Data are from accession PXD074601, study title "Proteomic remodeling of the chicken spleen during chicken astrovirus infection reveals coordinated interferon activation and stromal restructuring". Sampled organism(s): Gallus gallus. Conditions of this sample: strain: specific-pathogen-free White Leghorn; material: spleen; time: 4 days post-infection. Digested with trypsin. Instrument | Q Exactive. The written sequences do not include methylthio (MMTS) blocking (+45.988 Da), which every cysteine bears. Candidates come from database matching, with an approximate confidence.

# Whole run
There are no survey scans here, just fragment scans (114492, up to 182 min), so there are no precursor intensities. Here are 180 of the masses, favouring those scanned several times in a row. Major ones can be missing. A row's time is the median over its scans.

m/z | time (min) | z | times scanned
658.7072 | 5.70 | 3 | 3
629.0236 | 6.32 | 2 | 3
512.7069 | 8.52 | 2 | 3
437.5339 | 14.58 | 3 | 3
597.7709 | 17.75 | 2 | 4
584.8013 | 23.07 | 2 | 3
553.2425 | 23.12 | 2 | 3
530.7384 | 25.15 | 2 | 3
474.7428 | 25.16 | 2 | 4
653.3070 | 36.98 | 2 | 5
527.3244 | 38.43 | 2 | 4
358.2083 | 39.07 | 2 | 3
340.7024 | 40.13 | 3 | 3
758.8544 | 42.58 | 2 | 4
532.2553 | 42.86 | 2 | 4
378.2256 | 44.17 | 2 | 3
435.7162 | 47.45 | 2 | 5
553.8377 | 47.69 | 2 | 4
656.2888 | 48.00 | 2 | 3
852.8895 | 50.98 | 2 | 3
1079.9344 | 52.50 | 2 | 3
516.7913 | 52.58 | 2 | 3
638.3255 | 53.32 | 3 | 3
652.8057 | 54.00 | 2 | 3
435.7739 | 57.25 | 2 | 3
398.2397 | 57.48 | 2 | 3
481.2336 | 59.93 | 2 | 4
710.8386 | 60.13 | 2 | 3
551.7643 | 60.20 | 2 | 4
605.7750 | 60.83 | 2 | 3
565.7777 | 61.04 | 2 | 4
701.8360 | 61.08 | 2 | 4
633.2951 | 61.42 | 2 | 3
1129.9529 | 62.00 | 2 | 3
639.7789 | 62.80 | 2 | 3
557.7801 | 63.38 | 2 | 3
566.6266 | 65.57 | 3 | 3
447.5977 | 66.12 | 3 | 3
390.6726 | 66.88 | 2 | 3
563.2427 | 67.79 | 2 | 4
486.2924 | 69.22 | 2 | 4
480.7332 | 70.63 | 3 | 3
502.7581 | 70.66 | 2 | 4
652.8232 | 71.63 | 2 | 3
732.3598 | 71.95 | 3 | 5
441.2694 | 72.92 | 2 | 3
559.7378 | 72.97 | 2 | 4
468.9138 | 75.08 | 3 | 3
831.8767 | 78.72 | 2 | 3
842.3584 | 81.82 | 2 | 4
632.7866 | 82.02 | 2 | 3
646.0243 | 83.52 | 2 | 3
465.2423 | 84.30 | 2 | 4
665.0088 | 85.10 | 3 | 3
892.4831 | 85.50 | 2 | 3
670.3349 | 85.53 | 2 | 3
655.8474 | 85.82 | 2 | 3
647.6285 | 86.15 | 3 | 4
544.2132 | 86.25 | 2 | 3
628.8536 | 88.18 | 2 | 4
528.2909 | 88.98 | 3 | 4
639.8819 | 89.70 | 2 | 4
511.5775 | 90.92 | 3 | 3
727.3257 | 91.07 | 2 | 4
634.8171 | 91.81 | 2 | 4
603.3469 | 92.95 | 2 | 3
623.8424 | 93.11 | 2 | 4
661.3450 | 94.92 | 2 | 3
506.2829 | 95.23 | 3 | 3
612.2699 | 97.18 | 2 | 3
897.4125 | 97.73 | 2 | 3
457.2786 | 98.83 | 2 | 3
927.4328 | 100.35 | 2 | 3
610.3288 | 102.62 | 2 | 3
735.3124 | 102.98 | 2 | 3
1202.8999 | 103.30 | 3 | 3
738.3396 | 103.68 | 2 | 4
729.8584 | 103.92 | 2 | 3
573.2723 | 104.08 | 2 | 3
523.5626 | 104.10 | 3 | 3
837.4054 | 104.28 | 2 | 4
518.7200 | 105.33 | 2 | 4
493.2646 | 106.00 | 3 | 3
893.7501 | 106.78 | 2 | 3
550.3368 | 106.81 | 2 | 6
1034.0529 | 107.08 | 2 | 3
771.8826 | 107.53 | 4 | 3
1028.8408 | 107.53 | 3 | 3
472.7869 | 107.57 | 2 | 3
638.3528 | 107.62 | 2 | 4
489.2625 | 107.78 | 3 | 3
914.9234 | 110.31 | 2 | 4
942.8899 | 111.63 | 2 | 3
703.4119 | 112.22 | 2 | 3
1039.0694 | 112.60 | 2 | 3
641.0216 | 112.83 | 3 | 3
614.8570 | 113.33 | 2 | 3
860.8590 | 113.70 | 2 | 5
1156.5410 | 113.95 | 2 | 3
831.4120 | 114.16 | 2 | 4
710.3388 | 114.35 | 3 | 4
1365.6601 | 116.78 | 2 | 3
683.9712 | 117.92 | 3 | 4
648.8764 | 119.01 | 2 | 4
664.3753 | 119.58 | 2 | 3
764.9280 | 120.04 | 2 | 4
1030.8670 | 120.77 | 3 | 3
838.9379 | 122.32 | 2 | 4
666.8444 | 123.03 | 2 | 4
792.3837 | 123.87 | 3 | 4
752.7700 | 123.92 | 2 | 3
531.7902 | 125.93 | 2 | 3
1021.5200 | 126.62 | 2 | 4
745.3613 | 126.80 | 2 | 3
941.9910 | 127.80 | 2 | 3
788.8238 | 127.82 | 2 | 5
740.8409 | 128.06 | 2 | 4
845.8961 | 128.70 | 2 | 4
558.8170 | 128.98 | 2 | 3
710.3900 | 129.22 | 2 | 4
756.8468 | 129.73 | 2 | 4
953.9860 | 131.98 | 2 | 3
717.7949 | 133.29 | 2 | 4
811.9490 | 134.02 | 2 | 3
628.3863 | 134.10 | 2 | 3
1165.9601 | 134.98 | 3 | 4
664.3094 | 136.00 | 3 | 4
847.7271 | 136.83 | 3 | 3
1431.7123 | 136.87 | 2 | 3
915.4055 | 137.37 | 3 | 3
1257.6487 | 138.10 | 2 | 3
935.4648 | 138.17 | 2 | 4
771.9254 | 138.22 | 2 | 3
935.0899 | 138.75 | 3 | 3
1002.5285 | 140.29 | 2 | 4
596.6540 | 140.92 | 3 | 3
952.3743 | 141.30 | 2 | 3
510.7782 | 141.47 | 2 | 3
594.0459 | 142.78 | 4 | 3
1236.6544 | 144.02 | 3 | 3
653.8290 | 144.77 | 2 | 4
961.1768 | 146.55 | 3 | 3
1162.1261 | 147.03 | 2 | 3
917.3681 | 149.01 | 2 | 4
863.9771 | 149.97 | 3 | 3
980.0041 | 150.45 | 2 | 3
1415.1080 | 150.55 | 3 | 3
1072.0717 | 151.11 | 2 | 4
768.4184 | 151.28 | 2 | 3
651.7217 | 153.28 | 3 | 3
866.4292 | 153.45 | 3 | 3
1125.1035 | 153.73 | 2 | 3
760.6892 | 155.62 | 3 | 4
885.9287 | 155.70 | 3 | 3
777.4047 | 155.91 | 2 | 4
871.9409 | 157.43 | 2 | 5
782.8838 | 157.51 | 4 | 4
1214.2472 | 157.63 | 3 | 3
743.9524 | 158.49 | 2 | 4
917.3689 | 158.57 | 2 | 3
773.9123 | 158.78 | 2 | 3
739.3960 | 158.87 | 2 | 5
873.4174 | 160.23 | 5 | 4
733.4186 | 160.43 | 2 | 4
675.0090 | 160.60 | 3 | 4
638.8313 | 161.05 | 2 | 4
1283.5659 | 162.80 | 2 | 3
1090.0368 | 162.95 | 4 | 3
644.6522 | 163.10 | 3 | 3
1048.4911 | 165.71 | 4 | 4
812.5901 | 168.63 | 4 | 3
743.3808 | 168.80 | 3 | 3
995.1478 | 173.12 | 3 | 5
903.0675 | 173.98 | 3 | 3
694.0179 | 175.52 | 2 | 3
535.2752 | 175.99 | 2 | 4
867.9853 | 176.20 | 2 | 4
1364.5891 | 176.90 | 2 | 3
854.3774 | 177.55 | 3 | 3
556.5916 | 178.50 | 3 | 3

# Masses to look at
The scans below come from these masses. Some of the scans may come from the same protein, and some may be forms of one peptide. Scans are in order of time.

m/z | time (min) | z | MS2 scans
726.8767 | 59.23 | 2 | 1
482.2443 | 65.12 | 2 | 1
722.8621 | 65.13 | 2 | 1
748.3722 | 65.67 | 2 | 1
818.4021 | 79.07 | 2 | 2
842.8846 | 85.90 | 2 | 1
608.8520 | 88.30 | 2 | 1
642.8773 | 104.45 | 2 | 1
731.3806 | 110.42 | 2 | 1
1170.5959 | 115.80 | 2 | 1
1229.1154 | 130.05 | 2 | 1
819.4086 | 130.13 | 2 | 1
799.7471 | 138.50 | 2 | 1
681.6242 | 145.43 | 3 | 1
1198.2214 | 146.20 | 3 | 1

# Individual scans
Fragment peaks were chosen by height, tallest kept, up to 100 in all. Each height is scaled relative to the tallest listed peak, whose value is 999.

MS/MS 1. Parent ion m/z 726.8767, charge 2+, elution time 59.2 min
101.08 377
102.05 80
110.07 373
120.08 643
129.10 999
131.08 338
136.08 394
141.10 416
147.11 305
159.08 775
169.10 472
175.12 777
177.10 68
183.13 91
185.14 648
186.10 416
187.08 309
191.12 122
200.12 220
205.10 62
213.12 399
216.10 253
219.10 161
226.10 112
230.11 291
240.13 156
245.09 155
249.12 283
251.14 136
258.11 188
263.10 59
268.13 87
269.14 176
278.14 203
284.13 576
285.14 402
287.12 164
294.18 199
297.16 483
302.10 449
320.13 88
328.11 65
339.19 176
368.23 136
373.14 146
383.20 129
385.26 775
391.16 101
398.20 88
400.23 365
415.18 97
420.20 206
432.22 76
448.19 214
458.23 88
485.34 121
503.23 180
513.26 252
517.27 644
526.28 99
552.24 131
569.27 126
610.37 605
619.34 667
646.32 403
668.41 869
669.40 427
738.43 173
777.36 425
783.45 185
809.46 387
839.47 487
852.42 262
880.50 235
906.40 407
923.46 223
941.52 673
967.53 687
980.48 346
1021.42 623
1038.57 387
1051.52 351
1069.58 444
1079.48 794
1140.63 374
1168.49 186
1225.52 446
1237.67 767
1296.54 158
Fragment ions: {"159.08": "a2", "175.12": "y1", "302.10": "b3", "383.20": "y3-NH3", "400.23": "y3", "415.18": "b4", "610.37": "y5", "738.43": "y6", "809.46": "y7", "880.50": "y8", "967.53": "y9", "1038.57": "y10"}
Candidate peptides: {"GEDLASAAQPLPQR": "very strong"}
From: GRB10 interacting GYF protein 2 (GIGYF2, A0A8V0ZQ70)
Likely interfering peptide: SAAGFDEMEGPTSR [z=2] - y5 517.27, y6 646.32, y7 777.36, y8 906.40, y9 1021.42, y10 1168.49, y11 1225.52

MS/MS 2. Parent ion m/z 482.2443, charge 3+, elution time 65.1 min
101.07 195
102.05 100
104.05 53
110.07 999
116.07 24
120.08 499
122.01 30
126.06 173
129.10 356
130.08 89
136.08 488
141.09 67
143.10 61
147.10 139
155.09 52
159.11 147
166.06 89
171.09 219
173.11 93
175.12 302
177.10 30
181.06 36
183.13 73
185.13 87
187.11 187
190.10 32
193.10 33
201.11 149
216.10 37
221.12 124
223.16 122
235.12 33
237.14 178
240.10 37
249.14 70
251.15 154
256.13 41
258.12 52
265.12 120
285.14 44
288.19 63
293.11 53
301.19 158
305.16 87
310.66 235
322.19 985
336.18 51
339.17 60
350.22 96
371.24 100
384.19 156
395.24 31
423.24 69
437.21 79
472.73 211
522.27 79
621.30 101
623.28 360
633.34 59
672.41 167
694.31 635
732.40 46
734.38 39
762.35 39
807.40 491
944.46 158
Fragment ions: {"101.07": "a1", "110.07": "immonium H", "120.08": "immonium F", "175.12": "y1", "216.10": "b2", "223.16": "int HL-CO", "237.14": "int VH", "251.15": "int HL", "305.16": "y2-NH3", "310.66": "b6-H2O(2+)", "322.19": "y2", "350.22": "int VHL", "384.19": "b4-H2O", "423.24": "int SVVH", "437.21": "y3", "472.73": "y8(2+)", "522.27": "y9(2+)", "621.30": "b6-NH3", "623.28": "y5", "694.31": "y6", "734.38": "b7-NH3", "807.40": "y7", "944.46": "y8"}
Candidate peptides: {"QSSVVHLAGEDFR": "very strong"}
From: Protein disulfide-isomerase A5 (PDIA5, A0A8V0ZHR1)

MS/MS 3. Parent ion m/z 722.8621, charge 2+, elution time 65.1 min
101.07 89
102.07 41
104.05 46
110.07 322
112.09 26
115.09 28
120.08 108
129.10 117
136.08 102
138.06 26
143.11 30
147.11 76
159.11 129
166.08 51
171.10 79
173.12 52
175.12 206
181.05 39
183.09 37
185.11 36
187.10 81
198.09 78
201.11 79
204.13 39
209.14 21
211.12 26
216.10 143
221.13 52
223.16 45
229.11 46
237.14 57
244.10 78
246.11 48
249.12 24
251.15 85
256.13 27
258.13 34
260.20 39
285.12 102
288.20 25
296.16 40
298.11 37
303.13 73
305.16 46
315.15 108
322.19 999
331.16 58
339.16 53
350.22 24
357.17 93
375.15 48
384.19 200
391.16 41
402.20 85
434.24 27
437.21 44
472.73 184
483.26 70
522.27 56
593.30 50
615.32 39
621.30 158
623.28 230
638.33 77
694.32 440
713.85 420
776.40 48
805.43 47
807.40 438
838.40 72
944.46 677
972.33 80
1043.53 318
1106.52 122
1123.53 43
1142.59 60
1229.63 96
Same neutral mass as scan 2, at another charge and at about the same time. Recurring here: scan 2's y2, y3, y5, y6, y7, y8, y8(2+) and y9(2+).
Fragment ions: {"101.07": "a1", "110.07": "immonium H", "112.09": "immonium R-NH3", "120.08": "immonium F", "175.12": "y1", "198.09": "b2-H2O", "209.14": "int VH-CO", "216.10": "b2", "223.16": "int HL-CO", "237.14": "int VH", "251.15": "int HL", "285.12": "b3-H2O", "303.13": "b3", "305.16": "y2-NH3", "322.19": "y2", "350.22": "int VHL", "384.19": "b4-H2O", "402.20": "b4", "437.21": "y3", "472.73": "y8(2+)", "483.26": "b5-H2O", "522.27": "y9(2+)", "615.32": "y11(2+)", "621.30": "b6-NH3", "623.28": "y5", "638.33": "b6", "694.32": "y6", "713.85": "prec-H2O(2+)", "805.43": "b8-NH3", "807.40": "y7", "944.46": "y8", "1043.53": "y9", "1106.52": "b11-NH3", "1123.53": "b11", "1142.59": "y10", "1229.63": "y11"}
Candidate peptides: {"QSSVVHLAGEDFR": "very strong"}
From: Protein disulfide-isomerase A5 (PDIA5, A0A8V0ZHR1)

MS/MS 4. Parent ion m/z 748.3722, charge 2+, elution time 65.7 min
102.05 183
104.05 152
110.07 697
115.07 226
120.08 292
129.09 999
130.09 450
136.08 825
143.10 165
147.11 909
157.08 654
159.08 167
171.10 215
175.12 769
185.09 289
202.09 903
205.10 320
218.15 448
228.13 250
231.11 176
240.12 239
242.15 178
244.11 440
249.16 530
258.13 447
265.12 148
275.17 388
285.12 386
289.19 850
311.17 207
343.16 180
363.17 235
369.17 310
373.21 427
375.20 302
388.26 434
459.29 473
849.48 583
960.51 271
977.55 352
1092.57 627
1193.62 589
Fragment ions: {"130.09": "y1-NH3", "136.08": "immonium Y", "147.11": "y1", "202.09": "b2", "218.15": "y2", "242.15": "int AVA", "285.12": "b3-H2O", "289.19": "y3", "343.16": "int DQV", "363.17": "int YQA", "388.26": "y4", "459.29": "y5", "849.48": "y8", "960.51": "y9-NH3", "977.55": "y9", "1092.57": "y10", "1193.62": "y11"}
Candidate peptides: {"NSTTDQVYQAVAAK": "very strong"}
From: Sorting nexin-27 (SNX27, A0A8V1AIQ9)

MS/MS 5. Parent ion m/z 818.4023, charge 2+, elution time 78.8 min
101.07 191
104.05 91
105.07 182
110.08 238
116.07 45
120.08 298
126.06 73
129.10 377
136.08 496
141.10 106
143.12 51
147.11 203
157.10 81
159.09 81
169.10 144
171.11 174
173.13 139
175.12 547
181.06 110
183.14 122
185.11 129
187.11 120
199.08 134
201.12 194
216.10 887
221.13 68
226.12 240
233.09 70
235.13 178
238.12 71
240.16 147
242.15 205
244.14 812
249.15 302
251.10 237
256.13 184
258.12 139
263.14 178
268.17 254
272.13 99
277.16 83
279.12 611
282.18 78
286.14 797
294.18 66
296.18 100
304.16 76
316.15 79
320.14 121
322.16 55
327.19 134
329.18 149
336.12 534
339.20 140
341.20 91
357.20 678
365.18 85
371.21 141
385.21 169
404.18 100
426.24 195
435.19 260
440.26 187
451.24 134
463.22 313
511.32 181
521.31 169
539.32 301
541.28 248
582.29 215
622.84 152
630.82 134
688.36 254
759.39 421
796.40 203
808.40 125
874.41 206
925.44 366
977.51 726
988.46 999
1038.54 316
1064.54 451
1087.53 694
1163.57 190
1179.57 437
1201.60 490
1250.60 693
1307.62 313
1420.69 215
Fragment ions: {"101.07": "immonium Q", "120.08": "immonium F", "175.12": "y1", "216.10": "b2", "304.16": "y2", "329.18": "b3", "977.51": "y8", "1064.54": "y9", "1179.57": "y10", "1307.62": "y11"}
Candidate peptides: {"SQLQDSPQTSLFER": "very strong"}
From: GRB10 interacting GYF protein 2 (GIGYF2, A0A8V0ZQ70)
Likely interfering peptide: LGDVYVNDAFGTAHR [z=2] - b3 286.14, b4 385.21, y6 688.36, y7 759.39, y8 874.41, y9 988.46, y10 1087.53, y11 1250.60

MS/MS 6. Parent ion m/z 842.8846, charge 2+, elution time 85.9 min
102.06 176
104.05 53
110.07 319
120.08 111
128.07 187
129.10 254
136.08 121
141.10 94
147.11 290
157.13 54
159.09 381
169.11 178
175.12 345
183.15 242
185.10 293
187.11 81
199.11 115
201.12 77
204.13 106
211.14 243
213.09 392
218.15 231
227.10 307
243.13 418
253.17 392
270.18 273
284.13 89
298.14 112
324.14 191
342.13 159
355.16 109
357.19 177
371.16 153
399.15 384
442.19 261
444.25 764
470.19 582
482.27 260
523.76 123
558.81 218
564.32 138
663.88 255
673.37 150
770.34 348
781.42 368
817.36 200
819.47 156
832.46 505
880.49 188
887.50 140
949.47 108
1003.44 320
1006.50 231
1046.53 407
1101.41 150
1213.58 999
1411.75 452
Fragment ions: {"102.06": "immonium E", "129.10": "y1-H2O", "147.11": "y1", "159.09": "immonium W", "201.12": "y2-NH3", "213.09": "b2", "218.15": "y2", "284.13": "int PEG", "298.14": "int PEA", "342.13": "b3", "355.16": "int PEGA", "371.16": "a4", "399.15": "b4", "442.19": "a5", "444.25": "y4", "470.19": "b5", "770.34": "int PLWEED", "817.36": "y7", "1003.44": "y8", "1213.58": "y10"}
Candidate peptides: {"DPEGAPLWEEDPEAK isolated at M+2": "very strong"}
From: Protein disulfide-isomerase A5 (PDIA5, A0A8V0ZHR1)

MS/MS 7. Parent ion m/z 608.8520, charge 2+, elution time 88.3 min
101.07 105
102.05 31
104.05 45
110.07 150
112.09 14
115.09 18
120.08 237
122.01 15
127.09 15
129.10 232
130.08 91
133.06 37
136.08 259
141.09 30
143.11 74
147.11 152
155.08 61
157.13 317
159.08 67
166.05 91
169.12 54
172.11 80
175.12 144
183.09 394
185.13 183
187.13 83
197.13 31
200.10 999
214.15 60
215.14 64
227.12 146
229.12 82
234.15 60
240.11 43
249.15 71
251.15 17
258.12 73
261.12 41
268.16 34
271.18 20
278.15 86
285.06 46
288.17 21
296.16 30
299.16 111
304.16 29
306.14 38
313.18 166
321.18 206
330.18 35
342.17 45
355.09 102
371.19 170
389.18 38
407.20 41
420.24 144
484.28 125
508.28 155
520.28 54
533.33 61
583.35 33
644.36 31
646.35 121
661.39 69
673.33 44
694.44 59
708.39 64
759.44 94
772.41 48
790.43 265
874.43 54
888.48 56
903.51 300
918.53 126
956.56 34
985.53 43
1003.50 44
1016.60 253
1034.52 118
Fragment ions: {"101.07": "immonium Q", "147.11": "y1", "172.11": "a2", "200.10": "b2", "234.15": "y2", "296.16": "b3-NH3", "313.18": "b3", "321.18": "y3", "420.24": "y4", "484.28": "int QILE", "533.33": "y5", "644.36": "y6-NH3", "661.39": "y6", "790.43": "y7", "903.51": "y8", "1016.60": "y9"}
Candidate peptides: {"AQILEQIVSSK isolated at M+1": "strong"}

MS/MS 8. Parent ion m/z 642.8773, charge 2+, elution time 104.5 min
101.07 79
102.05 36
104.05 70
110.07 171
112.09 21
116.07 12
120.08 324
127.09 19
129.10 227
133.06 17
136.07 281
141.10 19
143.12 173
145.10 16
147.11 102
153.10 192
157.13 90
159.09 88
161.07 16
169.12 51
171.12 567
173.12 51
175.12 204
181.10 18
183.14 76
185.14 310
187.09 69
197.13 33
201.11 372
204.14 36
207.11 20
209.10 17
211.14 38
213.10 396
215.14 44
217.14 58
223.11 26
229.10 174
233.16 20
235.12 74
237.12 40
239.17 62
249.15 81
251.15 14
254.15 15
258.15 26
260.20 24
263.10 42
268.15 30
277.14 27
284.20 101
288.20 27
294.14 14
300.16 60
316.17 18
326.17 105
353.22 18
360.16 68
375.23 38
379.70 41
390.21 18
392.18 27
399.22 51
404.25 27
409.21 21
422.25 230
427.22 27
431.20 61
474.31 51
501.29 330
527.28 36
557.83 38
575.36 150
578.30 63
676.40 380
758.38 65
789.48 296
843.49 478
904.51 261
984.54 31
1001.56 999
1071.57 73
Fragment ions: {"112.09": "immonium R-NH3", "143.12": "a2", "153.10": "b2-H2O", "171.12": "b2", "197.13": "int IT-H2O", "211.14": "int LP", "215.14": "int IT", "284.20": "b3", "326.17": "int LPD", "375.23": "y3", "427.22": "int PDIT", "474.31": "y4", "501.29": "y9(2+)", "557.83": "y10(2+)", "575.36": "y5", "676.40": "y6", "789.48": "y7", "904.51": "y8", "984.54": "y9-NH3", "1001.56": "y9"}
Candidate peptides: {"VALPDITTVTVR": "very strong"}
From: Sorting nexin-27 (SNX27, A0A8V1AIQ9)

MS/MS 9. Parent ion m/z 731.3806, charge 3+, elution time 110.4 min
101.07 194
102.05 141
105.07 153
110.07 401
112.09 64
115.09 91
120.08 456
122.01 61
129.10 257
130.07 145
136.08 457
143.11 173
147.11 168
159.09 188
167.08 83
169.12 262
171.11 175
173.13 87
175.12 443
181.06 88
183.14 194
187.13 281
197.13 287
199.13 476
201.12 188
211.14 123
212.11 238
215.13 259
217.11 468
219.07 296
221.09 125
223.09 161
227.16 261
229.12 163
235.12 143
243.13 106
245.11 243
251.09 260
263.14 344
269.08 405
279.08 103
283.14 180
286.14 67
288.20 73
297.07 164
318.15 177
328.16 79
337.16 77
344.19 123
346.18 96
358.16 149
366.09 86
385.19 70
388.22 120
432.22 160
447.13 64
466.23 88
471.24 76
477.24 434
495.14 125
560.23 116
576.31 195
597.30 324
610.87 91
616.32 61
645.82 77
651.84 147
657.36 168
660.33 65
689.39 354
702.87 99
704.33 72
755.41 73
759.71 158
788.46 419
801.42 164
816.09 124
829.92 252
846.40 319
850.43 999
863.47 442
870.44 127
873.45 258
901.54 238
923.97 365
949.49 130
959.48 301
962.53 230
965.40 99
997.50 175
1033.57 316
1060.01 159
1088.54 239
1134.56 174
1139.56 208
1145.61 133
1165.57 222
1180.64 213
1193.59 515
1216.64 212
Fragment ions: {"101.07": "immonium Q", "102.05": "immonium E", "110.07": "immonium H", "112.09": "immonium R-NH3", "120.08": "immonium F", "175.12": "y1", "197.13": "b2", "328.16": "int PFT-H2O", "344.19": "b3", "346.18": "int PFT", "358.16": "int ELD", "432.22": "y3", "471.24": "y8-H2O(2+)", "597.30": "y10(2+)", "616.32": "b12(2+)", "660.33": "y5", "801.42": "y14(2+)", "829.92": "y15(2+)", "846.40": "y7", "873.45": "y16(2+)", "923.97": "y17(2+)", "959.48": "y8", "997.50": "y18(2+)", "1193.59": "y10"}
Candidate peptides: {"VPFTSGPTPLPHLGELDQER isolated at M+2": "very strong"}
From: GRB10 interacting GYF protein 2 (GIGYF2, A0A8V0ZQ70)

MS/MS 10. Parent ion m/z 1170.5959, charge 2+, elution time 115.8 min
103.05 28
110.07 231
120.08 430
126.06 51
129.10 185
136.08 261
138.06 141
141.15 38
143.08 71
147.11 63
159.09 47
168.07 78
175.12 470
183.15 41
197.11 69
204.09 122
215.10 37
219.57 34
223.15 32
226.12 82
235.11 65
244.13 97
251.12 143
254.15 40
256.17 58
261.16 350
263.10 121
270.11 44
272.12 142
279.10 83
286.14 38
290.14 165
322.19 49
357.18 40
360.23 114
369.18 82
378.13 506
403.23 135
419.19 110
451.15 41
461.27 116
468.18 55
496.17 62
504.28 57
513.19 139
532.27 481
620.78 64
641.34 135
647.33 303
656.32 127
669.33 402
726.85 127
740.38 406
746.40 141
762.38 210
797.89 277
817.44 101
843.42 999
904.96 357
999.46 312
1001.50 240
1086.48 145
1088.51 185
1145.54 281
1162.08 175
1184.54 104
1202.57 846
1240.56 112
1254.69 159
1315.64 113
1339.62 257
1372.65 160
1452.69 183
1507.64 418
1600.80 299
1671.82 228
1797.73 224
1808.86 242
Fragment ions: {"110.07": "immonium H", "120.08": "immonium F", "129.10": "y1-H2O", "143.08": "b2", "147.11": "y1", "215.10": "int VD", "244.13": "a3", "254.15": "int PGV", "256.17": "int LAA", "261.16": "y2", "272.12": "b3", "286.14": "int AVD", "322.19": "int LHA", "360.23": "y3", "419.19": "b4", "461.27": "y4", "504.28": "a5", "532.27": "b5", "620.78": "b13(2+)", "641.34": "a6", "647.33": "y6", "669.33": "b6", "726.85": "b15(2+)", "740.38": "b7", "746.40": "y7", "762.38": "b16(2+)", "797.89": "b17(2+)", "817.44": "y8", "904.96": "b19(2+)", "999.46": "b10", "1086.48": "b11", "1162.08": "prec-NH3(2+)", "1240.56": "b13", "1254.69": "y13", "1339.62": "b14", "1452.69": "b15", "1600.80": "y17", "1808.86": "b19"}
Candidate peptides: {"AAEFLHAGSDSPGVLAAVDATVNK": "very strong"}
From: Protein disulfide-isomerase A5 (PDIA5, A0A8V0ZHR1)

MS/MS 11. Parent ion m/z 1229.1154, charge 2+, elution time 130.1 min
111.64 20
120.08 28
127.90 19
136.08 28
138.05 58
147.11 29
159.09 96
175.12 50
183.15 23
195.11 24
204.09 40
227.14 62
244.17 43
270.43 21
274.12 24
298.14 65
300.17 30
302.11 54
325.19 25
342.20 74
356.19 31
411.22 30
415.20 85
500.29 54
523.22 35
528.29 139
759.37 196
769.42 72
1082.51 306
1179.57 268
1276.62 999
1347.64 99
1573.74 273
Fragment ions: {"147.11": "y1", "159.09": "immonium W", "195.11": "int PP", "274.12": "int DW-CO", "298.14": "int PEA", "302.11": "int DW", "342.20": "b3", "356.19": "int LQN", "415.20": "int IDW", "528.29": "b4", "759.37": "y6", "769.42": "b6", "1082.51": "y9", "1179.57": "y10", "1276.62": "y11", "1347.64": "y12", "1573.74": "y14"}
Candidate peptides: {"IIDWLQNPEAPPPPEPAWEEK isolated at M+1": "very strong"}
From: Protein disulfide-isomerase A5 (PDIA5, A0A8V0ZHR1)

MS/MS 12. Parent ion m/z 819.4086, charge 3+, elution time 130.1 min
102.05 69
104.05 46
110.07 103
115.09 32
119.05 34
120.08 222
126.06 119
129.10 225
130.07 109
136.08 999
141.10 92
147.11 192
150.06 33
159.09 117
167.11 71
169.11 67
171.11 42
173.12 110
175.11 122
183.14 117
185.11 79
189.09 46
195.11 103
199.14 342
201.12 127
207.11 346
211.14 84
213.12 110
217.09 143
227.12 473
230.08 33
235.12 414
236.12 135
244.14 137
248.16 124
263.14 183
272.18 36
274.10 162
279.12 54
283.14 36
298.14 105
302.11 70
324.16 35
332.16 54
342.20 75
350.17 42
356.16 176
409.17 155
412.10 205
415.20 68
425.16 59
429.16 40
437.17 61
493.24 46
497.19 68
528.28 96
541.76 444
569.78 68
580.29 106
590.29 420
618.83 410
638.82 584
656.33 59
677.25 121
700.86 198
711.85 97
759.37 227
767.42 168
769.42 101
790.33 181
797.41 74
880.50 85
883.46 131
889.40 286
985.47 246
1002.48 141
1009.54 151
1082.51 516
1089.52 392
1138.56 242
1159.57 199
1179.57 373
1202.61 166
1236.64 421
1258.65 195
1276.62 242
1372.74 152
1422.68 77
Fragment ions: {"102.05": "immonium E", "147.11": "y1", "159.09": "immonium W", "298.14": "int PEA", "324.16": "int PPE", "342.20": "b3", "415.20": "int IDW", "493.24": "y8(2+)", "528.28": "b4", "541.76": "y9(2+)", "590.29": "y10(2+)", "638.82": "y11(2+)", "759.37": "y6", "883.46": "b7", "985.47": "y8", "1082.51": "y9", "1179.57": "y10", "1276.62": "y11"}
Candidate peptides: {"IIDWLQNPEAPPPPEPAWEEK": "very strong"}
From: Protein disulfide-isomerase A5 (PDIA5, A0A8V0ZHR1)

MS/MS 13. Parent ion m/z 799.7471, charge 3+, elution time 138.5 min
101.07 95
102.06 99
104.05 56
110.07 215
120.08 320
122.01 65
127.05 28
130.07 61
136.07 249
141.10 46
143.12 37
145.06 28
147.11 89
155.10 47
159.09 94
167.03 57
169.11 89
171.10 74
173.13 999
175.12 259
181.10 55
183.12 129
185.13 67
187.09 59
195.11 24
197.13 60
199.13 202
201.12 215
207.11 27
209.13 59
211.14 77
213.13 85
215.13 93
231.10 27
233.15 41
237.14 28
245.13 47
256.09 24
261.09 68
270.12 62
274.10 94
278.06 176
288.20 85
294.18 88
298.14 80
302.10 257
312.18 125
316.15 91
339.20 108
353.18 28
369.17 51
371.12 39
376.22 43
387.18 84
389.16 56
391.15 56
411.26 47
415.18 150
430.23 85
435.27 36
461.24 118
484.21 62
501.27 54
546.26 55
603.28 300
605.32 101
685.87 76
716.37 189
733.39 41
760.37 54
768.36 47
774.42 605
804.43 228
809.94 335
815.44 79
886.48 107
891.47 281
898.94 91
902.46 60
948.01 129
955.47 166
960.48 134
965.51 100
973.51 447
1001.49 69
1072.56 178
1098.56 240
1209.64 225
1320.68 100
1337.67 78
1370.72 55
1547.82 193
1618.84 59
Fragment ions: {"101.07": "immonium Q", "102.06": "immonium E", "110.07": "immonium H", "136.07": "immonium Y", "173.13": "a2", "175.12": "y1", "181.10": "y3(2+)", "201.12": "b2", "211.14": "int PL", "237.14": "int HV", "298.14": "b3-H2O", "302.10": "int N[+0.9840]GE", "316.15": "b3", "339.20": "int PLQ", "415.18": "int IN[+0.9840]GE", "484.21": "b5-H2O", "546.26": "y6", "603.28": "y7", "605.32": "y13(2+)", "716.37": "y8", "774.42": "y16(2+)", "809.94": "y17(2+)", "815.44": "y9", "886.48": "y10", "891.47": "y18(2+)", "948.01": "y19(2+)", "973.51": "y11", "1072.56": "y12", "1098.56": "y22(2+)", "1209.64": "y13", "1320.68": "y14-NH3", "1337.67": "y14", "1547.82": "y16", "1618.84": "y17"}
Candidate peptides: {"SIN[+0.9840]GELYAPLQHVSAVLGGGAADR isolated at M+1": "strong"}
From: Sorting nexin-27 (SNX27, A0A8V1AIQ9)

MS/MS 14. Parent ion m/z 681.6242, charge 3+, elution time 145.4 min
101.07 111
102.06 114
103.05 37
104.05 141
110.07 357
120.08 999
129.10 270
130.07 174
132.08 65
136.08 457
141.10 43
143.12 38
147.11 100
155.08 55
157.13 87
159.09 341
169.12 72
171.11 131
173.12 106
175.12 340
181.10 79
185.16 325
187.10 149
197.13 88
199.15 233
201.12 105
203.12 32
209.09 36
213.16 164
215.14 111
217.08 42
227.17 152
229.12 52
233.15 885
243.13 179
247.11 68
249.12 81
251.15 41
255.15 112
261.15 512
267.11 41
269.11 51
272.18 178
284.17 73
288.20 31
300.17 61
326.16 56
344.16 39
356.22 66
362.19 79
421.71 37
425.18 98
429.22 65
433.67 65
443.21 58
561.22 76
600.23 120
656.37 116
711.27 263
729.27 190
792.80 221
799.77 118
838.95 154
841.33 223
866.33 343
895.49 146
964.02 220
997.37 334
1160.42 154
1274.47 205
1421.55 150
Fragment ions: {"102.06": "immonium E", "104.05": "immonium M", "110.07": "immonium H", "120.08": "immonium F", "136.08": "immonium Y", "175.12": "y1", "425.18": "int YFN", "433.67": "y6(2+)", "600.23": "y4", "711.27": "y10(2+)", "729.27": "y5", "792.80": "y11(2+)", "841.33": "y12(2+)", "866.33": "y6", "997.37": "y7", "1160.42": "y8", "1274.47": "y9", "1421.55": "y10"}
Candidate peptides: {"IFTPYFNYMHECFER": "very strong"}
From: Sorting nexin-27 (SNX27, A0A8V1AIQ9)

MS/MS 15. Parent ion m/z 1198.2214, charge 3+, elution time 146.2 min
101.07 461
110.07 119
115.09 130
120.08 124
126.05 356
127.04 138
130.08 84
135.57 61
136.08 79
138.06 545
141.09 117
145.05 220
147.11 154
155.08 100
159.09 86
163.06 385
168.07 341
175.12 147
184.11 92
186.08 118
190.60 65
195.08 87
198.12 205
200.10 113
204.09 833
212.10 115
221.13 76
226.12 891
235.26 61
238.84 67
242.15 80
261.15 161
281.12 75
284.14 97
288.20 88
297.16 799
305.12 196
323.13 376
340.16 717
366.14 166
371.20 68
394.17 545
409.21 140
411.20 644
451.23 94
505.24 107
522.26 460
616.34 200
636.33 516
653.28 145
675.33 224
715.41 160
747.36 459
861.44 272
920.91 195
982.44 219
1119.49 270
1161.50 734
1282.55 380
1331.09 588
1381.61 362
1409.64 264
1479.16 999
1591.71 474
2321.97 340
Fragment ions: {"101.07": "immonium Q", "110.07": "immonium H", "120.08": "immonium F", "130.08": "y1-NH3", "136.08": "immonium Y", "147.11": "y1", "159.09": "immonium W", "184.11": "a2", "195.08": "b2-NH3", "198.12": "int PQ-CO", "200.10": "int QA", "212.10": "b2", "226.12": "int PQ", "284.14": "int PW", "297.16": "int PQA", "323.13": "b3-NH3", "340.16": "b3", "394.17": "b4-NH3", "409.21": "y3", "411.20": "b4", "451.23": "int PQPQ", "522.26": "int PQAPQ", "636.33": "int PQAPEI", "653.28": "y5", "982.44": "y8", "1119.49": "y9", "1161.50": "y19(2+)", "1282.55": "y10", "1331.09": "y22(2+)", "1381.61": "y11", "1479.16": "y25(2+)", "1591.71": "y27(2+)", "2321.97": "y19"}
Candidate peptides: {"NPQAPQPQAPEIPWADEENVVYHLTDEDFDK": "strong"}
From: Protein disulfide-isomerase A5 (PDIA5, A0A8V0ZHR1)

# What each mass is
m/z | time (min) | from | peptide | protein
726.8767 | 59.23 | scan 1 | GEDLASAAQPLPQR | GIGYF2
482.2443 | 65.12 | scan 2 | QSSVVHLAGEDFR | PDIA5
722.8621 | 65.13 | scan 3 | QSSVVHLAGEDFR | PDIA5
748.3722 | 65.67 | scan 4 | NSTTDQVYQAVAAK | SNX27
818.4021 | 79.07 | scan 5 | SQLQDSPQTSLFER | GIGYF2
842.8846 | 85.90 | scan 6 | DPEGAPLWEEDPEAK isolated at M+2 | PDIA5
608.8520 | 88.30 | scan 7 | AQILEQIVSSK isolated at M+1 | -
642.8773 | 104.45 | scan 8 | VALPDITTVTVR | SNX27
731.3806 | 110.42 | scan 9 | VPFTSGPTPLPHLGELDQER isolated at M+2 | GIGYF2
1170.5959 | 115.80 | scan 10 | AAEFLHAGSDSPGVLAAVDATVNK | PDIA5
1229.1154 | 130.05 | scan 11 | IIDWLQNPEAPPPPEPAWEEK isolated at M+1 | PDIA5
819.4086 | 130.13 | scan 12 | IIDWLQNPEAPPPPEPAWEEK | PDIA5
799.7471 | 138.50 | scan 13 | SIN[+0.9840]GELYAPLQHVSAVLGGGAADR isolated at M+1 | SNX27
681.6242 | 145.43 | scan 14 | IFTPYFNYMHECFER | SNX27
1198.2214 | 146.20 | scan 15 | NPQAPQPQAPEIPWADEENVVYHLTDEDFDK | PDIA5

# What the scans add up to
- Scans 1, 5 and 9: 3 peptides of GRB10 interacting GYF protein 2 (GIGYF2, A0A8V0ZQ70). These scans cover residues 379-392, 423-436 and 585-604 of its 1306 residues.
- Scans 2, 3, 6, 10, 11, 12 and 15: 5 peptides of Protein disulfide-isomerase A5 (PDIA5, A0A8V0ZHR1). These scans cover residues 143-157, 264-294, 324-347 and 382-415 of its 526 residues.
- Scans 4, 8, 13 and 14: 4 peptides of Sorting nexin-27 (SNX27, A0A8V1AIQ9). These scans cover residues 57-80, 267-278, 282-295 and 490-504 of its 550 residues.